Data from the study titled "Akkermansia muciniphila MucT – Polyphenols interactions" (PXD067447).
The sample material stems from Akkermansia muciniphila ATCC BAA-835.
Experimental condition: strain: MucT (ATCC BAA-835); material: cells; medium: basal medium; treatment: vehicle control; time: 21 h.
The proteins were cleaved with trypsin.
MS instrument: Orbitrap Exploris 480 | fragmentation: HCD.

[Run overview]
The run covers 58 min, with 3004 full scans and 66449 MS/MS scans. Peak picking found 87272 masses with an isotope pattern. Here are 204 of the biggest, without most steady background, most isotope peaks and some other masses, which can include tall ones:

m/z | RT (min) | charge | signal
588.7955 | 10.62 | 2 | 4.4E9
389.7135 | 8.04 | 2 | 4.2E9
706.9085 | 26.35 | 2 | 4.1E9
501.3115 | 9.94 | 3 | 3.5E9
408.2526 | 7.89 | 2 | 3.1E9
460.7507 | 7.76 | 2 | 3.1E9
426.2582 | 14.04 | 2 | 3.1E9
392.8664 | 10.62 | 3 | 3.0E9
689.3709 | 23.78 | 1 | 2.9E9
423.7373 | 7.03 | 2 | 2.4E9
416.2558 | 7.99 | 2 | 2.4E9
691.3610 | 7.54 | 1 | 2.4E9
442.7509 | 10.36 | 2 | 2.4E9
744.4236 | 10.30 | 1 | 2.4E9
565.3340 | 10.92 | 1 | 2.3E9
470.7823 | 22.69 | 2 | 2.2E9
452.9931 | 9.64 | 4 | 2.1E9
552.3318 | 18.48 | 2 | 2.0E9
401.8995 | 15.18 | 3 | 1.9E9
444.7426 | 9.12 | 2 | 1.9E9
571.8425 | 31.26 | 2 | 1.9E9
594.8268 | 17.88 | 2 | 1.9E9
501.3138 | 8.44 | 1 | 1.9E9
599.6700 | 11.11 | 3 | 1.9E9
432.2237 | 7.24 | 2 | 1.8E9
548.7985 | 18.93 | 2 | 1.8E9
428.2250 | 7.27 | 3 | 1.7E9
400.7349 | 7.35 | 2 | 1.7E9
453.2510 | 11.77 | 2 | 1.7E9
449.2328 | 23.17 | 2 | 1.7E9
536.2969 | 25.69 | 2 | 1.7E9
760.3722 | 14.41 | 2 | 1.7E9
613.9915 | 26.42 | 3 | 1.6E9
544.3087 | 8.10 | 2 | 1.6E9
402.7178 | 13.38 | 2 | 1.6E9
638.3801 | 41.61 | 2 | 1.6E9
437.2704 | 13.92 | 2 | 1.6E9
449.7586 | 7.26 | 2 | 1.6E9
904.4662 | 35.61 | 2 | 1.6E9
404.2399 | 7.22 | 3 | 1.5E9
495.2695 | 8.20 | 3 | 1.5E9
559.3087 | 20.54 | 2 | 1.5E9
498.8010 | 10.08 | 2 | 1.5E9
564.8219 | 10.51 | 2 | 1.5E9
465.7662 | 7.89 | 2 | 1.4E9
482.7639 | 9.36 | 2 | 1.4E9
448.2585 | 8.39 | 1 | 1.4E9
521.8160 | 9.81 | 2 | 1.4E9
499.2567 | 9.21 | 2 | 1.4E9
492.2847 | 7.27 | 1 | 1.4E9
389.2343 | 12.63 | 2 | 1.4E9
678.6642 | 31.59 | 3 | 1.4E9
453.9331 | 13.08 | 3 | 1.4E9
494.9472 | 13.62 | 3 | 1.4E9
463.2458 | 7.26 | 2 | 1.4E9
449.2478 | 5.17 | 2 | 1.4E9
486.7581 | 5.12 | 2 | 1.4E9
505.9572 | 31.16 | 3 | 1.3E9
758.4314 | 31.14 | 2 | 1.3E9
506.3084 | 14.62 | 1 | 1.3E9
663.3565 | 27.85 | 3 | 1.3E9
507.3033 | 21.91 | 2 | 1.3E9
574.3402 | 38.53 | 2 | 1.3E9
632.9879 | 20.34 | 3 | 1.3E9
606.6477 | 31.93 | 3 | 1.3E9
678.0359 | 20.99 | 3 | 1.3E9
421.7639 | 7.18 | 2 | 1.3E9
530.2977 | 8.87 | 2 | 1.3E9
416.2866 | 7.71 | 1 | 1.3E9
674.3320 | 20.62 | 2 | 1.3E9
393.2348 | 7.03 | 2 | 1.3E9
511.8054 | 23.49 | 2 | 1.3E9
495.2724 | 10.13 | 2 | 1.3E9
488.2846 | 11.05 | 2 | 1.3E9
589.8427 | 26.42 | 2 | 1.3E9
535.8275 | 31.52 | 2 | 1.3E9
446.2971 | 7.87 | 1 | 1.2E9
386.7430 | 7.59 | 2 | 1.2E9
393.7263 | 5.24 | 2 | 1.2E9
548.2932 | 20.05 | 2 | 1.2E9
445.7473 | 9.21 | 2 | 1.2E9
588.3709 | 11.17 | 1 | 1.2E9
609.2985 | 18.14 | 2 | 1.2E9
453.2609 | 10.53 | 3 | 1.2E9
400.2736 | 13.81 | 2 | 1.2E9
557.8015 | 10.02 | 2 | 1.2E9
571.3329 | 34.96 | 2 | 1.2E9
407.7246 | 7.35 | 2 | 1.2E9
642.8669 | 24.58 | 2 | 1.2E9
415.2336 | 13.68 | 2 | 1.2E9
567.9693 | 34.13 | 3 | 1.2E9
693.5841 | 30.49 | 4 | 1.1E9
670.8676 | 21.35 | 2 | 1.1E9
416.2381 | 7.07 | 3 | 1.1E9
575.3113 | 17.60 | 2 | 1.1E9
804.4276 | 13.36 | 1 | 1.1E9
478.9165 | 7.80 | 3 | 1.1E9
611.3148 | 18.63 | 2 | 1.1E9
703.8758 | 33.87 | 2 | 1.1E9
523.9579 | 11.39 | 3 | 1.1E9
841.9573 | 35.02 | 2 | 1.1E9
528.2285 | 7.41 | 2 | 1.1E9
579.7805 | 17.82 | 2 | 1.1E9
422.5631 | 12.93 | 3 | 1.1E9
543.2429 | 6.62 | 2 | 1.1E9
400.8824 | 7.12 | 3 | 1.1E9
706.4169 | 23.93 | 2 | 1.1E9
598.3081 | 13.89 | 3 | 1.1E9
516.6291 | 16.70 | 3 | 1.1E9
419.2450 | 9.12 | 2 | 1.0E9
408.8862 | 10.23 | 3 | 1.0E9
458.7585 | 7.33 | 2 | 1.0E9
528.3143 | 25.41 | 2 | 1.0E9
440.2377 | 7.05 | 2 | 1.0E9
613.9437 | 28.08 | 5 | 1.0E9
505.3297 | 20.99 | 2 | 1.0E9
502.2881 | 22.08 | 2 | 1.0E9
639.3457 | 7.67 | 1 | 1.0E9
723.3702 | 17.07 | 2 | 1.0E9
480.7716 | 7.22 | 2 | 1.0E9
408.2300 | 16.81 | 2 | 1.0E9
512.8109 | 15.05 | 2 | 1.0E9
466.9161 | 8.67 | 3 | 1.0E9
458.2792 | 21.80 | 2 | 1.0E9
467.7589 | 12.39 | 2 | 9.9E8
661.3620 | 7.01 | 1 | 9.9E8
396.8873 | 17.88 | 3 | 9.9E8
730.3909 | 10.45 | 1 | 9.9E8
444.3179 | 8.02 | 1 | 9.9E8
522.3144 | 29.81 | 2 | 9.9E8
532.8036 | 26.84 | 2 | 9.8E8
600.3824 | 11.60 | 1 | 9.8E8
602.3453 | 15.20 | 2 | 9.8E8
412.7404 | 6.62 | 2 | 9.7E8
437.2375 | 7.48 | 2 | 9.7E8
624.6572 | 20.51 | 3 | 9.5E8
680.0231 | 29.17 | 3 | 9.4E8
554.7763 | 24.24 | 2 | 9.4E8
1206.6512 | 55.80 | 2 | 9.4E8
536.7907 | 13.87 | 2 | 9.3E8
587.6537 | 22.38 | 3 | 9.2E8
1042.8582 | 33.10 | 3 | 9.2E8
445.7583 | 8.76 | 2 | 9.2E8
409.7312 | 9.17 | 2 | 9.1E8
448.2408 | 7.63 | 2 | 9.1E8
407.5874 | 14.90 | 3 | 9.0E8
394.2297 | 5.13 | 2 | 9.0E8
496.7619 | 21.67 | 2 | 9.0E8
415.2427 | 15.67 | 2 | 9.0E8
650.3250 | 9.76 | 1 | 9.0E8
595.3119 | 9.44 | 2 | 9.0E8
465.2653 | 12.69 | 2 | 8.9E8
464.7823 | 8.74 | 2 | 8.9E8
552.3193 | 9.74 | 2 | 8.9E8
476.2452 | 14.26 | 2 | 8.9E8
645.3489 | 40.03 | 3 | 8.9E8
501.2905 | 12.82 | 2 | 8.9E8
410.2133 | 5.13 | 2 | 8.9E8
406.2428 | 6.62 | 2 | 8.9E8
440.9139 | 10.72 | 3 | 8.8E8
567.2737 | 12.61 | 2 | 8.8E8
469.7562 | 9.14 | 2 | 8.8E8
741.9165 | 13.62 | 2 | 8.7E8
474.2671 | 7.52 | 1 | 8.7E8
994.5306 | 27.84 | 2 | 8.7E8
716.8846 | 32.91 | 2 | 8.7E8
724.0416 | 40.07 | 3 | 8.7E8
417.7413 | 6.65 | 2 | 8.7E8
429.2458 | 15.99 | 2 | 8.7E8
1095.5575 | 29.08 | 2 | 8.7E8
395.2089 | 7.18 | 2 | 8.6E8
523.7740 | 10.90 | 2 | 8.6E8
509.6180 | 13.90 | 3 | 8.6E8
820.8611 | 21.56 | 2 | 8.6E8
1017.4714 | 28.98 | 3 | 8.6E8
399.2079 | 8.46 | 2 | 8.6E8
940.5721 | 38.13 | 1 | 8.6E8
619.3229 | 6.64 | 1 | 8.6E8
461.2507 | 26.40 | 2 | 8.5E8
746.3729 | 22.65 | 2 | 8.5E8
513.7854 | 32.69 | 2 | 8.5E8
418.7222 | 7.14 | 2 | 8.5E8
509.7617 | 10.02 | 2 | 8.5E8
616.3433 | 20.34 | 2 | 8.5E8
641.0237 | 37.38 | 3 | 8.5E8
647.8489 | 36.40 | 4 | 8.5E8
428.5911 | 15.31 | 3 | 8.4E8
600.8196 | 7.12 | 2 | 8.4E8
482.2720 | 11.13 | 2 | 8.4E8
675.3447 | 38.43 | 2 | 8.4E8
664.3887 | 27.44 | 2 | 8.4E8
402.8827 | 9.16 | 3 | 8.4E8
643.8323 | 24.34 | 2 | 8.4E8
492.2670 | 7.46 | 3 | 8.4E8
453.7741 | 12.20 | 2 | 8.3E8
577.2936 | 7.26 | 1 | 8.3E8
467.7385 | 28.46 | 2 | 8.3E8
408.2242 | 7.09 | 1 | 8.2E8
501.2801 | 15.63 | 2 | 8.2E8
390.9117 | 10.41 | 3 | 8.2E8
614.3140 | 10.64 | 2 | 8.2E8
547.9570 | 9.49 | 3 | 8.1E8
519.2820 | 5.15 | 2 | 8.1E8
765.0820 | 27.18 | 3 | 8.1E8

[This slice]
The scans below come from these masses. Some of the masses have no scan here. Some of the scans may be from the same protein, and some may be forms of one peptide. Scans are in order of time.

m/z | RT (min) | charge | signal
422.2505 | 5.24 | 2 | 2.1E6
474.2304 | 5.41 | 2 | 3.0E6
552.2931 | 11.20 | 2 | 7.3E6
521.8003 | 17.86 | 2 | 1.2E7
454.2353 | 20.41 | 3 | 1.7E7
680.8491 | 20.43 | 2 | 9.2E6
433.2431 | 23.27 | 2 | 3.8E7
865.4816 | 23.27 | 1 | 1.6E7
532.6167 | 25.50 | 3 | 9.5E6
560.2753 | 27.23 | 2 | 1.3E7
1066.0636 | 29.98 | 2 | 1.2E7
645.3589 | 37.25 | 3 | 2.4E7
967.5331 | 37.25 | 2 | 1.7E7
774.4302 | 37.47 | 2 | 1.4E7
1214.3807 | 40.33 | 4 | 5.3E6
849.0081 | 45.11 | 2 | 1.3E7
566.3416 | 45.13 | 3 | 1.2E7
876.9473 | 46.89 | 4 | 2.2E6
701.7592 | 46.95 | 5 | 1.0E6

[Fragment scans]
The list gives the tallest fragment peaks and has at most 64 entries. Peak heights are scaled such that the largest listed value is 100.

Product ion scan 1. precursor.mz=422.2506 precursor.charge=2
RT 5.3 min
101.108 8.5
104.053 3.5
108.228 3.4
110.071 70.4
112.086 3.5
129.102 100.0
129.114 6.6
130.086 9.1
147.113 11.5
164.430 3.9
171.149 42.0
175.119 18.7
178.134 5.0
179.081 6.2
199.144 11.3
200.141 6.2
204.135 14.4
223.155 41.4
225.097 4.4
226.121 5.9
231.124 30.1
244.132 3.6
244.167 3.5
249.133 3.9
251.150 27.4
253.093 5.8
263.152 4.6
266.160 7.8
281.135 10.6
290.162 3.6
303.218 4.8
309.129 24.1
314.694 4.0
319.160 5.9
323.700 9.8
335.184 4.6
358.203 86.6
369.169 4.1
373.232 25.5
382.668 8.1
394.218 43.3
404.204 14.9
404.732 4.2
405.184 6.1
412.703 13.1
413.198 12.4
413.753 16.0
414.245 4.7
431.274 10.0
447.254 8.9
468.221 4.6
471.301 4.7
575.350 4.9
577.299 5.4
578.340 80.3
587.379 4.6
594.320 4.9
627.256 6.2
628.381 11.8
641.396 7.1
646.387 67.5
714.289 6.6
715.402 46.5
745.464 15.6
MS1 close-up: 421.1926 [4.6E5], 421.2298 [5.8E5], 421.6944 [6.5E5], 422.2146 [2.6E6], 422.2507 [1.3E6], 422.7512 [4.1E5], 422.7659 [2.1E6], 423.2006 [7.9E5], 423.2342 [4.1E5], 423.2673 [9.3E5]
Proposed peptide: no confident match
Several fragments fit a peptide of similar m/z: VVAKKDGK (2+, m/z 422.77): 147.11: y1, 199.14: b2, 204.14: y2, 319.16: y3, 447.25: y4, 575.35: y5, 641.40: b6, 646.39: y6

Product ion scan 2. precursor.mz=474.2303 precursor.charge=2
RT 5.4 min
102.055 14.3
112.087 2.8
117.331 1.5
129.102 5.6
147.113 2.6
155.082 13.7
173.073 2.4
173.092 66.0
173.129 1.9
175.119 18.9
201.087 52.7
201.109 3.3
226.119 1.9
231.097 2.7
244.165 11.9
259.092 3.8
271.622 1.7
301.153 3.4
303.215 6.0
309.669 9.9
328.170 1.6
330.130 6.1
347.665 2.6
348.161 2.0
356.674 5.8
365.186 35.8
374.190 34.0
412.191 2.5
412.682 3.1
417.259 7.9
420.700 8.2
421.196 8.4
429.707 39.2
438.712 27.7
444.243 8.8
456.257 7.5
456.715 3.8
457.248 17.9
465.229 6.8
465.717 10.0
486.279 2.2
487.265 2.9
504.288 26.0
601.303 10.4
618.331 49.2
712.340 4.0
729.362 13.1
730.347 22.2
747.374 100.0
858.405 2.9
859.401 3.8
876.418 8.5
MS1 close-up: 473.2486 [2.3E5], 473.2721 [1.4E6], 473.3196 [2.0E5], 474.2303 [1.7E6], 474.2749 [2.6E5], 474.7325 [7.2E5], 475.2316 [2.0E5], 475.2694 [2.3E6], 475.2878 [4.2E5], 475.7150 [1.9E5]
Proposed peptide: AEENSNKR
Confidence: confident, 99%
From: Polysaccharide biosynthesis protein (Amuc_2096, B2UPM7)
Fragment assignments: 102.06: immonium E, 112.09: immonium R-NH3, 173.09: a2, 175.12: y1, 201.09: b2, 231.10: int EE-CO, 259.09: int EE, 301.15: y5-NH3²⁺, 303.22: y2, 309.67: y5²⁺, 330.13: b3, 365.19: y6-H2O²⁺, 374.19: y6²⁺, 417.26: y3, 429.71: y7-H2O²⁺, 438.71: y7²⁺, 465.23: prec-H2O²⁺, 465.72: prec-NH3²⁺, 486.28: y4-H2O, 487.27: y4-NH3, 504.29: y4, 601.30: y5-NH3, 618.33: y5, 729.36: y6-H2O, 730.35: y6-NH3, 747.37: y6, 858.41: y7-H2O, 876.42: y7

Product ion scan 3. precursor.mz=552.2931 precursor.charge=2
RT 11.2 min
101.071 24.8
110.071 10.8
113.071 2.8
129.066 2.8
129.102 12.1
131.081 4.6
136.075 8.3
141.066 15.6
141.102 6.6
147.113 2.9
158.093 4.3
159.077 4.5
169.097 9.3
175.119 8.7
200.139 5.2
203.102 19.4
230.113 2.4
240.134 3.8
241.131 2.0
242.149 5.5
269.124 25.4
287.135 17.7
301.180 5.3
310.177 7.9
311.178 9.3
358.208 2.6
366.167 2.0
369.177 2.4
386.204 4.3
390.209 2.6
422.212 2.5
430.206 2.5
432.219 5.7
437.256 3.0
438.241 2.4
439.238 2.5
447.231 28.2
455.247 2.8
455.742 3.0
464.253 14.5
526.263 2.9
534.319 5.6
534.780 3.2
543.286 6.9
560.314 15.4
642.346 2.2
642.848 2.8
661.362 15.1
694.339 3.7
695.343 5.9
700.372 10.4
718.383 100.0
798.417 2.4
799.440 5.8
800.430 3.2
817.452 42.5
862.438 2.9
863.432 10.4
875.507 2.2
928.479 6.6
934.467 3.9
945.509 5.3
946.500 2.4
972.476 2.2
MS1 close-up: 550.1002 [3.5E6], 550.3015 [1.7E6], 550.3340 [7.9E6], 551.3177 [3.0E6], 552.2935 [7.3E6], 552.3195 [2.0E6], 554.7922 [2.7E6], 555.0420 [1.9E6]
Proposed peptide: GTQVGTIGTNR
Confidence: confident, 99%
From: Peptidase M23 (Amuc_0391, B2UNB8)
Fragment assignments: 101.07: immonium Q, 131.08: a2, 141.07: b2-H2O, 158.09: y1-NH3, 159.08: b2, 175.12: y1, 230.11: int TQ, 269.12: b3-H2O, 287.14: b3, 358.21: a4, 369.18: b4-NH3, 386.20: b4, 390.21: y3, 430.21: y4-NH3, 447.23: y4, 464.25: y9-H2O²⁺, 526.26: b6-H2O, 543.29: prec-H2O²⁺, 560.31: y5, 661.36: y6, 700.37: y7-H2O, 718.38: y7, 799.44: y8-H2O, 800.43: y8-NH3, 817.45: y8, 928.48: y9-NH3, 945.51: y9

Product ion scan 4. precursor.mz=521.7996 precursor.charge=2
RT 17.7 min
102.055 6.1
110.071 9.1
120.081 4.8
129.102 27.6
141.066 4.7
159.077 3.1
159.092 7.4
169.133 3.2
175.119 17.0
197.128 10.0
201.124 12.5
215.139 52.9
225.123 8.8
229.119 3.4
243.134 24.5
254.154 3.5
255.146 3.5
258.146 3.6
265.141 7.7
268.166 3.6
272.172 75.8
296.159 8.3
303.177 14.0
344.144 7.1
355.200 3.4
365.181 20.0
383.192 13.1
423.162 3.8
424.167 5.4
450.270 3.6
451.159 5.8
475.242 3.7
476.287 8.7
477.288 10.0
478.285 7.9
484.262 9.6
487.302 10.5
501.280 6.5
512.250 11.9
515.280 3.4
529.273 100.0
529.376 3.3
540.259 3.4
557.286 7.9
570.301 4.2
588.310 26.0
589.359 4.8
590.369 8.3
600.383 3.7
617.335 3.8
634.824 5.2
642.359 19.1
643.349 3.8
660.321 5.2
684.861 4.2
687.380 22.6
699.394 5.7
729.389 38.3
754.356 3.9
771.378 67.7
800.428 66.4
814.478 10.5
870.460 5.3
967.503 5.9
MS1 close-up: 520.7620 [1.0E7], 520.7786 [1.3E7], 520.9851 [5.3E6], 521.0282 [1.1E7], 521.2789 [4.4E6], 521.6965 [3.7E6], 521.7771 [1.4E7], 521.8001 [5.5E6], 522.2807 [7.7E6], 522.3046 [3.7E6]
Proposed peptide: ELIVSGTPAR
Confidence: likely, 75%
From: ADP-dependent (S)-NAD(P)H-hydrate dehydratase (nnrD, B2URH2), if the peptide is right
Fragment assignments: 102.06: a1, 175.12: y1, 215.14: a2, 225.12: b2-H2O, 243.13: b2, 501.28: y5, 570.30: y6-H2O, 588.31: y6, 687.38: y7
Probable co-eluting peptide: ELASLPEQR (2+, m/z 521.78): 303.18: y2, 529.27: y4, 642.36: y5, 729.39: y6, 800.43: y7

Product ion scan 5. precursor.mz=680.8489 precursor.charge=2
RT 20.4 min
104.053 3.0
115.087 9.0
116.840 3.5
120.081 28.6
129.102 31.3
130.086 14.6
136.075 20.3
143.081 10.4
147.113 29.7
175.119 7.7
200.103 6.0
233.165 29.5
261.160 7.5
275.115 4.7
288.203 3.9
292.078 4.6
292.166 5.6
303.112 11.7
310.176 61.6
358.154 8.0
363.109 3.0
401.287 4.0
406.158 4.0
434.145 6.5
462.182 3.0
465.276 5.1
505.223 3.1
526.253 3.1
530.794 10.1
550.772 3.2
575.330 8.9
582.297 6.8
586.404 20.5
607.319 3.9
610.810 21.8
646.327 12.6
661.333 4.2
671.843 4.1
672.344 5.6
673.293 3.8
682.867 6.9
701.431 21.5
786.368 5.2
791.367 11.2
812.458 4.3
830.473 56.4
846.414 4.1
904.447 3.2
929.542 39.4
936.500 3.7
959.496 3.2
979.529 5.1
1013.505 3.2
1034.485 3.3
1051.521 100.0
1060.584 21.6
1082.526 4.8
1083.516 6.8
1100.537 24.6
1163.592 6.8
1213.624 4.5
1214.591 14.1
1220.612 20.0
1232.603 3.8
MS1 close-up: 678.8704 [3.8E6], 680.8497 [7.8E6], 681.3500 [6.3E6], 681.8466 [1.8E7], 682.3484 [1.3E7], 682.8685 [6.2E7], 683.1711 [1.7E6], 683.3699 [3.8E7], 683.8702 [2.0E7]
Proposed peptide: FLSARPYTDYK
Confidence: confident, 99%
From: ADP-dependent (S)-NAD(P)H-hydrate dehydratase (nnrD, B2URH2)
Fragment assignments: 120.08: immonium F, 129.10: y1-H2O, 130.09: y1-NH3, 136.08: immonium Y, 147.11: y1, 233.17: a2, 261.16: b2, 292.17: y2-H2O, 310.18: y2, 526.25: y4, 550.77: y9²⁺, 575.33: b5, 607.32: y10²⁺, 671.84: prec-H2O²⁺, 672.34: prec-H2O²⁺ iso1, 786.37: y6, 936.50: b8, 1013.51: y8, 1051.52: b9, 1082.53: y9-H2O, 1083.52: y9-NH3, 1100.54: y9, 1213.62: y10, 1214.59: b10
Probable co-eluting peptide: AAGCMVEDGKILR (2+, m/z 681.85): 143.08: b2, 175.12: y1, 200.10: b3, 288.20: y2, 303.11: b4, 401.29: y3, 586.40: y5, 701.43: y6, 830.47: y7, 929.54: y8, 1060.58: y9, 1163.59: y10, 1220.61: y11

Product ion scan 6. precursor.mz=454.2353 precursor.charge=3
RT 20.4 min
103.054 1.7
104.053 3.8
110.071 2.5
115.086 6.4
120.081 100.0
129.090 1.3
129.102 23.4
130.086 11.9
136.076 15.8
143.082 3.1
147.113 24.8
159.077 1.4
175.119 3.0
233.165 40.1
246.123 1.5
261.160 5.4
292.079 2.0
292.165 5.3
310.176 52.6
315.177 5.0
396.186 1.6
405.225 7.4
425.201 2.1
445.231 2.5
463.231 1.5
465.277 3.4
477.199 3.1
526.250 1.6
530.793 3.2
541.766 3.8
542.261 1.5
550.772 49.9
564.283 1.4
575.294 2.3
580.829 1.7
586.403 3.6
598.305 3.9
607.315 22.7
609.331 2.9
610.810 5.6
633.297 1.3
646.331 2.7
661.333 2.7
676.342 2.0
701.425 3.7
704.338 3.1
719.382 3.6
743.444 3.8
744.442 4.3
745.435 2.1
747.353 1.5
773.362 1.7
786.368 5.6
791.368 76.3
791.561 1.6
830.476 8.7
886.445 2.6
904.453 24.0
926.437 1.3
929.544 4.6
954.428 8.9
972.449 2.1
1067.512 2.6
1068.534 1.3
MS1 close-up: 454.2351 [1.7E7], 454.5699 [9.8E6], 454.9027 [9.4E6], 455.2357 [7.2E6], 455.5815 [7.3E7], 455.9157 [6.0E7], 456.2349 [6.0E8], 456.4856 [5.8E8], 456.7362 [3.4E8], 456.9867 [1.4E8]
The same neutral mass as scan 5, in a different charge state and at about the same time. Shared peaks include scan 5's b2, y1, y2, y4, y6, y9²⁺ and y10²⁺.
Proposed peptide: FLSARPYTDYK
Confidence: confident, 99%
From: ADP-dependent (S)-NAD(P)H-hydrate dehydratase (nnrD, B2URH2)
Fragment assignments: 120.08: immonium F, 129.10: y1-H2O, 130.09: y1-NH3, 136.08: immonium Y, 147.11: y1, 159.08: int SA, 233.17: a2, 261.16: b2, 292.17: y2-H2O, 310.18: y2, 315.18: int SAR, 425.20: y3, 477.20: int PYTD, 526.25: y4, 541.77: y9-H2O²⁺, 542.26: y9-NH3²⁺, 550.77: y9²⁺, 598.31: y10-H2O²⁺, 607.32: y10²⁺, 786.37: y6
Probable co-eluting peptide: AAGCMVEDGKILR (3+, m/z 454.90): 143.08: b2, 175.12: y1, 586.40: y5, 701.43: y6, 830.48: y7, 929.54: y8

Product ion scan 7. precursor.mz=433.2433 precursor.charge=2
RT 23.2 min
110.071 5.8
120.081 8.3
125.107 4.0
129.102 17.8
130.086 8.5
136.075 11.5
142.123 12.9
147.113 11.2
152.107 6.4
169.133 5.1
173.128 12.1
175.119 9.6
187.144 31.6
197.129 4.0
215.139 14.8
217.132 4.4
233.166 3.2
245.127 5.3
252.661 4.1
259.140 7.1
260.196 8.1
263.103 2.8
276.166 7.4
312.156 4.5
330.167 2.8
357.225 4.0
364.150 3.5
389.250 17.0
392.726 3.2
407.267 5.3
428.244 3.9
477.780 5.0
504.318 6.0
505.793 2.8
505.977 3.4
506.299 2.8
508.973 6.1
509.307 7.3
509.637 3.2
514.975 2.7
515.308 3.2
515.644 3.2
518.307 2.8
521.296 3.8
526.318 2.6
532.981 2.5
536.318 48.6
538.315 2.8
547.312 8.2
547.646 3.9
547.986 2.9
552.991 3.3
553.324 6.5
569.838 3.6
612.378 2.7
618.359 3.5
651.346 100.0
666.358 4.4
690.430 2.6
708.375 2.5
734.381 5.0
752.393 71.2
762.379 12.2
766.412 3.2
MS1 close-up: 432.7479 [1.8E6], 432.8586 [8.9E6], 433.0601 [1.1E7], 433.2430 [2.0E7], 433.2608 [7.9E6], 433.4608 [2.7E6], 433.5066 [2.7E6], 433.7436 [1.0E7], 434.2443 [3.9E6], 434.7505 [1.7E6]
Proposed peptide: LTDFITR
Confidence: confident, 99%
From: Peptidase M23 (Amuc_0391, B2UNB8)
Fragment assignments: 120.08: immonium F, 175.12: y1, 187.14: a2, 197.13: b2-H2O, 215.14: b2, 259.14: y2-NH3, 263.10: int DF, 276.17: y2, 312.16: b3-H2O, 330.17: b3, 364.15: int TDF, 389.25: y3, 518.31: y4-H2O, 536.32: y4, 651.35: y5, 734.38: y6-H2O, 752.39: y6

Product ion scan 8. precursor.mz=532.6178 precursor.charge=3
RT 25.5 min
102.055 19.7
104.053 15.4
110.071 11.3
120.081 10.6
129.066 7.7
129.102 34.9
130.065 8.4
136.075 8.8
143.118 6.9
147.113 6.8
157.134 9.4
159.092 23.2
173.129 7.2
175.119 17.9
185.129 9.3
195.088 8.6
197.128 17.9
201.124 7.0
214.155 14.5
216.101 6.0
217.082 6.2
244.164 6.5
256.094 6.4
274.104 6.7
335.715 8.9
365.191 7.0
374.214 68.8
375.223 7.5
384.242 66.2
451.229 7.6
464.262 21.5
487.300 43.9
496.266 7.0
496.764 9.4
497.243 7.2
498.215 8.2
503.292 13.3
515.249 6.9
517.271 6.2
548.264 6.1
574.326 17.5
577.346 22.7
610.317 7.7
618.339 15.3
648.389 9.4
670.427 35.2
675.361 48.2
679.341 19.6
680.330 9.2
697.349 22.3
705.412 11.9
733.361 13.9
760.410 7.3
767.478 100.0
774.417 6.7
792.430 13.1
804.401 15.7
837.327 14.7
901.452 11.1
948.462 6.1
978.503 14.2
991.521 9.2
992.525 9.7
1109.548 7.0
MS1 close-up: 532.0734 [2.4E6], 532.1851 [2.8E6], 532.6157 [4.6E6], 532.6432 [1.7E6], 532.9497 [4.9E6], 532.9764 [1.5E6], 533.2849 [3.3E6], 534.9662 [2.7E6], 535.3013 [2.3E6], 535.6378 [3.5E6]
Proposed peptide: GHIGVIAGSEGMLGAAR
Confidence: confident, 99%
From: ADP-dependent (S)-NAD(P)H-hydrate dehydratase (nnrD, B2URH2)
Fragment assignments: 102.06: immonium E, 104.05: immonium M, 110.07: immonium H, 175.12: y1, 195.09: b2, 256.09: int GSE-H2O, 274.10: int GSE, 365.19: b4, 374.21: y4, 464.26: b5, 487.30: y5, 577.35: b6, 618.34: y6, 648.39: b7, 675.36: y7, 705.41: b8, 774.42: b9-H2O, 792.43: b9, 804.40: y8, 948.46: y10, 978.50: b11, 1109.55: b12

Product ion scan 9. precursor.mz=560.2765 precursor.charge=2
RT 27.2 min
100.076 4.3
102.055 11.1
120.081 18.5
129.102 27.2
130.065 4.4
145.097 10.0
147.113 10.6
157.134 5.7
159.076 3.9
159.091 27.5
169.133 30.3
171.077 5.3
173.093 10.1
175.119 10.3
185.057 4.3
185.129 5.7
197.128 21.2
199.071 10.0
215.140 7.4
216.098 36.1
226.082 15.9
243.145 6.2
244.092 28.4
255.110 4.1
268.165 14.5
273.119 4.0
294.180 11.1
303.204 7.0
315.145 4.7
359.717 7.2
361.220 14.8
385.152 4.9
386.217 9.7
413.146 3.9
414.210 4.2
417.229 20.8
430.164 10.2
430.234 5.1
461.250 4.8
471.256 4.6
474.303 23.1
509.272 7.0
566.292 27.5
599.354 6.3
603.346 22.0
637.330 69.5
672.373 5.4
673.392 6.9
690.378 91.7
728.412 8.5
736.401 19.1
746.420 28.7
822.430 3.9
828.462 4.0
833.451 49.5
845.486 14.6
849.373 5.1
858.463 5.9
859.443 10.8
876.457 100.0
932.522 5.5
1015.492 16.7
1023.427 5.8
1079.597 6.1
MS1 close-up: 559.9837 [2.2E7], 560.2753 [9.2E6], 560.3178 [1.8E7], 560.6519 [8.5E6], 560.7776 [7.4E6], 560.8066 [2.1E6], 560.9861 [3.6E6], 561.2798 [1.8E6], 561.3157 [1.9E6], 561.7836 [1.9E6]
Proposed peptide: NEWSELSVR
Confidence: confident, 99%
From: ADP-dependent (S)-NAD(P)H-hydrate dehydratase (nnrD, B2URH2)
Fragment assignments: 102.06: immonium E, 159.09: immonium W, 175.12: y1, 216.10: a2, 226.08: b2-H2O, 244.09: b2, 361.22: y3, 413.15: b3-NH3, 474.30: y4, 603.35: y5, 672.37: y6-H2O, 690.38: y6, 876.46: y7
Probable co-eluting peptide: ATIANKFVPVAGGSAFK (3+, m/z 559.98): 147.11: y1, 173.09: b2, 294.18: y2, 471.26: b5, 509.27: y5, 566.29: y6, 599.35: b6, 637.33: y7, 736.40: y8, 746.42: b7, 833.45: y9, 845.49: b8, 932.52: y10

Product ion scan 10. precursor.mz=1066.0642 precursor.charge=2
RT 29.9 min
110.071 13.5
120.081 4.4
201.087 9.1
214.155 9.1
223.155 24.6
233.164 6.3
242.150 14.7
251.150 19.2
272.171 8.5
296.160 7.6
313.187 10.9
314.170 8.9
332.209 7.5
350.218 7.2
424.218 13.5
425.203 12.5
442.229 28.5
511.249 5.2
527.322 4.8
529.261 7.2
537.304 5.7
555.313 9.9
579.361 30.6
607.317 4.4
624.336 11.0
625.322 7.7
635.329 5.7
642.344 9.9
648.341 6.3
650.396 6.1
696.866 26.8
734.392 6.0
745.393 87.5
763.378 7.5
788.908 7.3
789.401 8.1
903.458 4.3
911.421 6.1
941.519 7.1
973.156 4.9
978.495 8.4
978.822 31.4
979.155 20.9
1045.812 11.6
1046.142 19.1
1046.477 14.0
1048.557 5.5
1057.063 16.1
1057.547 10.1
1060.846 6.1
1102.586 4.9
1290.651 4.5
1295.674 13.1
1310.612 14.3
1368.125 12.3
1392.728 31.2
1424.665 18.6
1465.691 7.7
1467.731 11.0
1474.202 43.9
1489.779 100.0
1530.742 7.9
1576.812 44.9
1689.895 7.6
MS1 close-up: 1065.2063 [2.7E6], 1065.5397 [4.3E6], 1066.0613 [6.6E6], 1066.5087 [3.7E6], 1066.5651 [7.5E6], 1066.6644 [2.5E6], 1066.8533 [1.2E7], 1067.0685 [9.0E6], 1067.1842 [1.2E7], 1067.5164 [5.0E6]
Proposed peptide: QLAEISPPPQEYQAPPLPR
Confidence: confident, 99%
From: ADP-dependent (S)-NAD(P)H-hydrate dehydratase (nnrD, B2URH2)
Fragment assignments: 201.09: int AE, 214.16: a2, 242.15: b2, 272.17: y2, 296.16: b3-NH3, 313.19: b3, 314.17: int LAE, 424.22: b4-H2O, 425.20: b4-NH3, 442.23: b4, 527.32: a5, 537.30: b5-H2O, 555.31: b5, 579.36: y5, 624.34: b6-H2O, 625.32: b6-NH3, 642.34: b6, 648.34: y11²⁺, 650.40: y6, 696.87: y12²⁺, 745.39: y13²⁺, 788.91: y14²⁺, 941.52: y8, 1057.06: prec-H2O²⁺, 1057.55: prec-NH3²⁺, 1295.67: y11, 1392.73: y12, 1489.78: y13, 1576.81: y14, 1689.90: y15

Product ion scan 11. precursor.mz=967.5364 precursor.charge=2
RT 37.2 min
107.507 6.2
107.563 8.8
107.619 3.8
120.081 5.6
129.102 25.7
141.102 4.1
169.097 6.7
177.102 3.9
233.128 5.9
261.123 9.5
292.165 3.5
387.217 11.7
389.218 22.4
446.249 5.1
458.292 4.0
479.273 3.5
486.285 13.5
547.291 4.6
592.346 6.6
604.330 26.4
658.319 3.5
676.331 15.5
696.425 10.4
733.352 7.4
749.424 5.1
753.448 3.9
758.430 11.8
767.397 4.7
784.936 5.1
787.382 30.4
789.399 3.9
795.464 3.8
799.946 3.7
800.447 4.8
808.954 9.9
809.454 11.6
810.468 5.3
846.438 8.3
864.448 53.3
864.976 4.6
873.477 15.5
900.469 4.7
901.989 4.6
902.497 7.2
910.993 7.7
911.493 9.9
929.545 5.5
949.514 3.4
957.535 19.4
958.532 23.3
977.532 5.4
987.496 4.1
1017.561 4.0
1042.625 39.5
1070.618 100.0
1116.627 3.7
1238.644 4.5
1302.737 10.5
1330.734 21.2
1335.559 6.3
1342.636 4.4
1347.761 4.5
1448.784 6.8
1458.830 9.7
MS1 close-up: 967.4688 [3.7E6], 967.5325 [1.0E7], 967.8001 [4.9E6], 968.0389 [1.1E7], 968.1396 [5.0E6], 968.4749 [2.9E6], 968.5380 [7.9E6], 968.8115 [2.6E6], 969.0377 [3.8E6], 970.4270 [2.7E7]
Proposed peptide: MVRVPIGGFLPYKGTEGL
Confidence: confident, 99%
From: Peptidase M23 (Amuc_0391, B2UNB8)
Fragment assignments: 120.08: immonium F, 233.13: int PY-CO, 261.12: int PY, 292.17: int YK, 387.22: b3, 389.22: int PYK, 458.29: a4, 479.27: b9²⁺, 486.29: b4, 547.29: int PYKGT, 604.33: y6, 676.33: int PYKGTE, 696.43: b6, 749.42: b14-H2O²⁺, 753.45: b7, 758.43: b14²⁺, 767.40: y7, 799.95: b15-H2O²⁺, 800.45: b15-NH3²⁺, 808.95: b15²⁺, 809.45: b15²⁺ iso1, 810.47: b8, 846.44: y8-H2O, 864.45: y8, 873.48: b16²⁺, 901.99: b17²⁺, 902.50: b17²⁺ iso1, 929.55: a9, 957.54: b9, 958.53: prec-H2O²⁺, 977.53: y9, 1042.63: a10, 1070.62: b10, 1238.64: y12, 1302.74: a12, 1330.73: b12, 1448.78: y14, 1458.83: b13

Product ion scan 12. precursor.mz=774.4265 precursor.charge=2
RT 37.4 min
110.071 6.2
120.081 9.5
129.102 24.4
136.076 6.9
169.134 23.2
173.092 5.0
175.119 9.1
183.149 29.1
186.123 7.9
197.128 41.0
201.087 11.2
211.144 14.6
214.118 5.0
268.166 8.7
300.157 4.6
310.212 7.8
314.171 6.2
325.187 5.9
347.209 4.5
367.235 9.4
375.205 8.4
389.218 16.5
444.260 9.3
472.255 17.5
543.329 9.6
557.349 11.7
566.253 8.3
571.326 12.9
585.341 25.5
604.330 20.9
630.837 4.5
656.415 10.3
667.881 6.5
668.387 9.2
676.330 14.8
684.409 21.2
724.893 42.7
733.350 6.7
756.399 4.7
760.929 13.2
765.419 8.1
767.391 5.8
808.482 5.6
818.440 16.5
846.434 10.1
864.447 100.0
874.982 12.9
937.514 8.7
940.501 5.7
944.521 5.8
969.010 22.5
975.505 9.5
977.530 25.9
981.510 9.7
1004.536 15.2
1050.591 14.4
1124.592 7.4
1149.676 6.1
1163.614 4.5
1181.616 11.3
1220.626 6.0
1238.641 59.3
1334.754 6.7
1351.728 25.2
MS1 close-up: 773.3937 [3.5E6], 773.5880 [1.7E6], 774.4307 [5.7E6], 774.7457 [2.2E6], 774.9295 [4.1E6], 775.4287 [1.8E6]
Compared with scan 11, the neutral mass is about 386.22 Da lighter. The peaks in common include that scan's y6, y7, y8, y9 and y12. Moved by the same mass: that scan's b6 to 310.21 (b3 here), b7 to 367.24 (b4 here), b9 to 571.33 (b6 here), b10 to 684.41 (b7 here), b12 to 944.52 (b9 here).
Proposed peptide: VPIGGFLPYKGTEGL
Confidence: confident, 99%
From: Peptidase M23 (Amuc_0391, B2UNB8)
Fragment assignments: 120.08: immonium F, 136.08: immonium Y, 169.13: a2, 183.15: int PI-CO, 186.12: int KG, 197.13: b2, 211.14: int PI, 268.17: int PIG, 300.16: y3-H2O, 310.21: b3, 325.19: int PIGG, 367.24: b4, 375.21: int IGGF, 389.22: int PYK, 472.26: int PIGGF, 543.33: a6, 571.33: b6, 585.34: int PIGGFL, 604.33: y6, 656.42: a7, 676.33: int PYKGTE, 684.41: b7, 724.89: y14²⁺, 765.42: prec-H2O²⁺, 767.39: y7, 846.43: y8-H2O, 864.45: y8, 944.52: b9, 977.53: y9, 1124.59: y10, 1163.61: y11-H2O, 1181.62: y11, 1220.63: y12-H2O, 1238.64: y12, 1351.73: y13

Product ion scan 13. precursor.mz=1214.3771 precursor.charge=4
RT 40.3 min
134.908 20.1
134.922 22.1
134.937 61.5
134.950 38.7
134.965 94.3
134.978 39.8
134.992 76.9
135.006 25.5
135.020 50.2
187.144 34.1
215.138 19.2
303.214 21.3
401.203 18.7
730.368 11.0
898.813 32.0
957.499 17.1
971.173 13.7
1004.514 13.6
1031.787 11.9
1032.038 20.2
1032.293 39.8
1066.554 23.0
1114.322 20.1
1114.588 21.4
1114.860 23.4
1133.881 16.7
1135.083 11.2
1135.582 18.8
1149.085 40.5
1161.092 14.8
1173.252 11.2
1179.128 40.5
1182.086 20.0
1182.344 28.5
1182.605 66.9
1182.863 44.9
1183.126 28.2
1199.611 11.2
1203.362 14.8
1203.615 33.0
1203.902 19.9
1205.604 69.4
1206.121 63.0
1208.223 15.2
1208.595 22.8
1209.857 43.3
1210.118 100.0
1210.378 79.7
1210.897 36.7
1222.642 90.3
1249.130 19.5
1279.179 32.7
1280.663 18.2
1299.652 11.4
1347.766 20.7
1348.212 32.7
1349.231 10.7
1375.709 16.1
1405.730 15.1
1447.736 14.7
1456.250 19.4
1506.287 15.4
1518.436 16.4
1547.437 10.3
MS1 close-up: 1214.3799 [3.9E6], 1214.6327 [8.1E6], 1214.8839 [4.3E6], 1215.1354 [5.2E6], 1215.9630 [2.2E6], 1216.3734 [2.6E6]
Proposed peptide: not identified

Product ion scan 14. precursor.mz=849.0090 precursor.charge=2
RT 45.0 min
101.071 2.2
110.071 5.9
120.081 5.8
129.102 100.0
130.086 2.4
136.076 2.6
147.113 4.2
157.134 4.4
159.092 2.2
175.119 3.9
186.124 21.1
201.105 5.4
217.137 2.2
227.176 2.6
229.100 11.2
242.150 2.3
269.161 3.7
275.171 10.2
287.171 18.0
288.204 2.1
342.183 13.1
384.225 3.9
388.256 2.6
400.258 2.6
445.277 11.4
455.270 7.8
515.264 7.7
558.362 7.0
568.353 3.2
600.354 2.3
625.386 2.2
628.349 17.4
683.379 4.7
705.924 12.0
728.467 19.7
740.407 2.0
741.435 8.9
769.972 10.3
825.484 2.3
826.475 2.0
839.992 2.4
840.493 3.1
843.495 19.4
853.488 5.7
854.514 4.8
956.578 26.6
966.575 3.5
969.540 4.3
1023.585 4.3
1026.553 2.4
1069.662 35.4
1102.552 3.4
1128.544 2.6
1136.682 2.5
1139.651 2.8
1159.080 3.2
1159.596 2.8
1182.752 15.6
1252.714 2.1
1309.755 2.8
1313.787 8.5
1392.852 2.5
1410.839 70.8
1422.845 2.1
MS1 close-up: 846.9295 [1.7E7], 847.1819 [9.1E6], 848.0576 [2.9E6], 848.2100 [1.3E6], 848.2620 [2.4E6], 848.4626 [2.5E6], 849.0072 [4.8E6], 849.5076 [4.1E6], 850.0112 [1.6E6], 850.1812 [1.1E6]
Proposed peptide: TGKPMILLDGLLGIGAK
Confidence: confident, 99%
From: ADP-dependent (S)-NAD(P)H-hydrate dehydratase (nnrD, B2URH2)
Fragment assignments: 129.10: y1-H2O, 130.09: y1-NH3, 147.11: y1, 186.12: int GK, 201.11: int PM-CO, 227.18: int IL, 229.10: int PM, 242.15: int IGA, 269.16: b3-H2O, 275.17: y3, 287.17: b3, 342.18: int PMI, 384.23: b4, 388.26: y4, 445.28: y5, 455.27: int PMIL, 515.26: b5, 558.36: y6, 568.35: int PMILL, 600.35: a6, 628.35: b6, 683.38: int PMILLD, 705.92: y14²⁺, 728.47: y8, 741.44: b7, 769.97: y15²⁺, 825.48: y9-H2O, 826.48: y9-NH3, 839.99: prec-H2O²⁺, 840.49: prec-NH3²⁺, 843.50: y9, 854.51: b8, 956.58: y10, 969.54: b9, 1069.66: y11, 1139.65: b11, 1182.75: y12, 1309.76: b13, 1313.79: y13, 1410.84: y14, 1422.85: b14

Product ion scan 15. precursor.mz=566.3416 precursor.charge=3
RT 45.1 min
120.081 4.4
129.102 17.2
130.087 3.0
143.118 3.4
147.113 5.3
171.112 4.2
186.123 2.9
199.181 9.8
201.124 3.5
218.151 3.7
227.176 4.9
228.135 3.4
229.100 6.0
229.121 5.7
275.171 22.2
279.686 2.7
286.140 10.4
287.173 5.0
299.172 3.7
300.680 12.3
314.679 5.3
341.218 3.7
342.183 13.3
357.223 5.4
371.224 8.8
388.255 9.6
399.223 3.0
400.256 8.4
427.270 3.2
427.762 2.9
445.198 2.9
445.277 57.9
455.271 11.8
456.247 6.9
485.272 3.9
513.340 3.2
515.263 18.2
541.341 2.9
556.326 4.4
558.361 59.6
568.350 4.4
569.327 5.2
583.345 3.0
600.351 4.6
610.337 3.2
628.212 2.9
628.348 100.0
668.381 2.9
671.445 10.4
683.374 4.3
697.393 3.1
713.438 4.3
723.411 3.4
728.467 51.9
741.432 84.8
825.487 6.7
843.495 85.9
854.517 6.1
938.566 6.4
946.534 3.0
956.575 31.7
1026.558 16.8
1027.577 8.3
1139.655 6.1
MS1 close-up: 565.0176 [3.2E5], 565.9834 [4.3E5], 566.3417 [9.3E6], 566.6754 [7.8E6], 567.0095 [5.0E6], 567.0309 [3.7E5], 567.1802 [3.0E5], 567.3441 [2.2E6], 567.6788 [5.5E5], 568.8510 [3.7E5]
The same neutral mass as scan 14, in a different charge state and at about the same time. The peaks in common include that scan's y1, y3, y4, y5, y6, y8, y9 and y10.
Proposed peptide: TGKPMILLDGLLGIGAK
Confidence: confident, 99%
From: ADP-dependent (S)-NAD(P)H-hydrate dehydratase (nnrD, B2URH2)
Fragment assignments: 129.10: y1-H2O, 130.09: y1-NH3, 143.12: int GL-CO, 147.11: y1, 171.11: int GL, 186.12: int GK, 199.18: int IL-CO, 201.12: y2-NH3, 218.15: y2, 227.18: int IL, 228.14: int GIG, 229.10: int PM, 275.17: y3, 279.69: y6²⁺, 286.14: int LDG, 287.17: b3, 299.17: int GIGA, 314.68: b6²⁺, 341.22: int GLLG, 342.18: int PMI, 371.22: b7²⁺, 388.26: y4, 399.22: int LLDG, 427.76: b8²⁺, 445.28: y5, 455.27: int PMIL, 485.27: b9²⁺, 515.26: b5, 541.34: y6-NH3, 558.36: y6, 568.35: int PMILL, 600.35: a6, 610.34: b6-H2O, 628.35: b6, 671.45: y7, 713.44: a7, 728.47: y8, 741.43: b7, 825.49: y9-H2O, 843.50: y9, 854.52: b8, 938.57: y10-H2O, 956.58: y10, 1026.56: b10, 1139.66: b11

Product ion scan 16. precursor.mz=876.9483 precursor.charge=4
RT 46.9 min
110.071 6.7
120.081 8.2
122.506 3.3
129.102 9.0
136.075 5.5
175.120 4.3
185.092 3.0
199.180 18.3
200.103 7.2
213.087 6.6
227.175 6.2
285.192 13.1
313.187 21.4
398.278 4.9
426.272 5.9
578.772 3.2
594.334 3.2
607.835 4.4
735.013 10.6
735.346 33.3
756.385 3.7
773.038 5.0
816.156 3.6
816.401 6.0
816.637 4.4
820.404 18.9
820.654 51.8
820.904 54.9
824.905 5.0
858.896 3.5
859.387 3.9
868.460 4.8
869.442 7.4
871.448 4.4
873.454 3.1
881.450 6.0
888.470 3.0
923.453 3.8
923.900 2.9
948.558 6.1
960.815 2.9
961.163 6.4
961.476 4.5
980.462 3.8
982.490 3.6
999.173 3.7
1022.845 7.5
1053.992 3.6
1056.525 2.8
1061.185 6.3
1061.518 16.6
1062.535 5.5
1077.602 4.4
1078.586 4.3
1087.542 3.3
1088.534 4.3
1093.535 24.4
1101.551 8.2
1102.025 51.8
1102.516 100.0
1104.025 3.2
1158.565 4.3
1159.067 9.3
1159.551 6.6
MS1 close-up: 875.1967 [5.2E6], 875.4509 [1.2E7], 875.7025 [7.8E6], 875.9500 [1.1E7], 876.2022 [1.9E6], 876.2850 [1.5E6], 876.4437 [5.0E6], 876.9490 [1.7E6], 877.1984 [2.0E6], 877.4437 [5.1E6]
Proposed peptide: LLPDADNYAIRADIADCFLAEHEAALVYKGAR
Confidence: probable, 90%
From: ADP-dependent (S)-NAD(P)H-hydrate dehydratase (nnrD, B2URH2)
Fragment assignments: 110.07: immonium H, 120.08: immonium F, 136.08: immonium Y, 175.12: y1, 199.18: a2, 227.18: b2, 594.33: y5, 607.84: y11²⁺, 820.40: y30⁴⁺, 820.65: y30⁴⁺ iso1, 820.90: y30⁴⁺ iso2, 868.46: y24³⁺, 948.56: y9, 960.82: y26³⁺, 980.46: b18-H2O²⁺, 982.49: y18²⁺, 999.17: y27³⁺, 1022.85: y28³⁺, 1061.19: y29³⁺, 1061.52: y29³⁺ iso1, 1077.60: y10, 1087.54: y20-H2O²⁺, 1093.54: y30³⁺

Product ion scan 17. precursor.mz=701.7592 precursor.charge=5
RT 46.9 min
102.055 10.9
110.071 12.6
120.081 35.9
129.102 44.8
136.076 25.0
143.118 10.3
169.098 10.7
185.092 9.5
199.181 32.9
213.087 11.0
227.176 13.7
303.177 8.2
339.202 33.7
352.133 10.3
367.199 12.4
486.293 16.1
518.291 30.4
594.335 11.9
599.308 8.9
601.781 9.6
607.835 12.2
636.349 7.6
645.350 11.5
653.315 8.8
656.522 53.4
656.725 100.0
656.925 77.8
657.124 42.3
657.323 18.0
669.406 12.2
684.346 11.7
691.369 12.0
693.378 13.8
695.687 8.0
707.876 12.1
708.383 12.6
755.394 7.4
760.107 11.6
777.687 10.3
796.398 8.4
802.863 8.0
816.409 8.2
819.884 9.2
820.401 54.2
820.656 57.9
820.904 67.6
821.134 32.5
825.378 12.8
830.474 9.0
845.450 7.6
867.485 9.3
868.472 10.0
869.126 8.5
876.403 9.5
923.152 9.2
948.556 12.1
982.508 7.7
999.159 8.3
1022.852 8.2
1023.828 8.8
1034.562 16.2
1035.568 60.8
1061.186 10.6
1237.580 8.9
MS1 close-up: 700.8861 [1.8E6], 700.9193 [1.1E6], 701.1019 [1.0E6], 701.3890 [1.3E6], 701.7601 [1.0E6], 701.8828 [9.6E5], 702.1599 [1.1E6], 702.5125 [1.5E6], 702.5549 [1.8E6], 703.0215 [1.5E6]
The same neutral mass as scan 16, in a different charge state and at about the same time. The peaks in common include that scan's b2, y5, y9, y11²⁺, y27³⁺, y28³⁺ and y29³⁺.
Proposed peptide: LLPDADNYAIRADIADCFLAEHEAALVYKGAR
Confidence: probable, 90%
From: ADP-dependent (S)-NAD(P)H-hydrate dehydratase (nnrD, B2URH2)
Fragment assignments: 102.06: immonium E, 110.07: immonium H, 120.08: immonium F, 136.08: immonium Y, 199.18: a2, 227.18: b2, 303.18: y3, 594.34: y5, 607.84: y11²⁺, 656.52: y30⁵⁺, 656.73: y30⁵⁺ iso1, 656.93: y30⁵⁺ iso2, 657.12: y30⁵⁺ iso3, 707.88: y13²⁺, 708.38: y13²⁺ iso1, 948.56: y9, 999.16: y27³⁺, 1022.85: y28³⁺, 1061.19: y29³⁺

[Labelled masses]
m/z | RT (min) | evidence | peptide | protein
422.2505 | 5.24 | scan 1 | no label | -
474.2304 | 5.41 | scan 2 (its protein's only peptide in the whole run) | AEENSNKR | Polysaccharide biosynthesis protein (B2UPM7) (rests on one peptide)
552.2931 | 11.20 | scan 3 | GTQVGTIGTNR | Peptidase M23 (B2UNB8)
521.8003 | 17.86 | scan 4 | ELIVSGTPAR (uncertain) | nnrD, if the peptide is right
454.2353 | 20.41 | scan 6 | FLSARPYTDYK | nnrD
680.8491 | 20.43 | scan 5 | FLSARPYTDYK | nnrD
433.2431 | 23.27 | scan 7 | LTDFITR | Peptidase M23 (B2UNB8)
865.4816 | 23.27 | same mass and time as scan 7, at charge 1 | LTDFITR | Peptidase M23 (B2UNB8)
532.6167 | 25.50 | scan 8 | GHIGVIAGSEGMLGAAR | nnrD
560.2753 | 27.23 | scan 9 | NEWSELSVR | nnrD
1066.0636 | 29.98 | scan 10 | QLAEISPPPQEYQAPPLPR | nnrD
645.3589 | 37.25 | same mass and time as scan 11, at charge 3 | MVRVPIGGFLPYKGTEGL | Peptidase M23 (B2UNB8)
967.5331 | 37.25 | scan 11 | MVRVPIGGFLPYKGTEGL | Peptidase M23 (B2UNB8)
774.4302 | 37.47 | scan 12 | VPIGGFLPYKGTEGL | Peptidase M23 (B2UNB8)
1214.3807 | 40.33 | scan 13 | no label | -
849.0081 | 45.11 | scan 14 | TGKPMILLDGLLGIGAK | nnrD
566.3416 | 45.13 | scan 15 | TGKPMILLDGLLGIGAK | nnrD
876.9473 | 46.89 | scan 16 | LLPDADNYAIRADIADCFLAEHEAALVYKGAR | nnrD
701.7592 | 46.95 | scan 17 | LLPDADNYAIRADIADCFLAEHEAALVYKGAR | nnrD

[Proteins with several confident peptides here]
- Scans 3, 7, 11 and 12: 4 peptides of Peptidase M23 (Amuc_0391, B2UNB8). These scans cover residues 148-158, 192-198 and 208-225 of its 225 residues.
- Scans 5, 6, 8, 9, 10, 14, 15, 16 and 17: 6 peptides of ADP-dependent (S)-NAD(P)H-hydrate dehydratase (nnrD, B2URH2). These scans cover residues 84-128, 229-239, 243-259 and 372-403 of its 496 residues. Scan 4 may belong here too.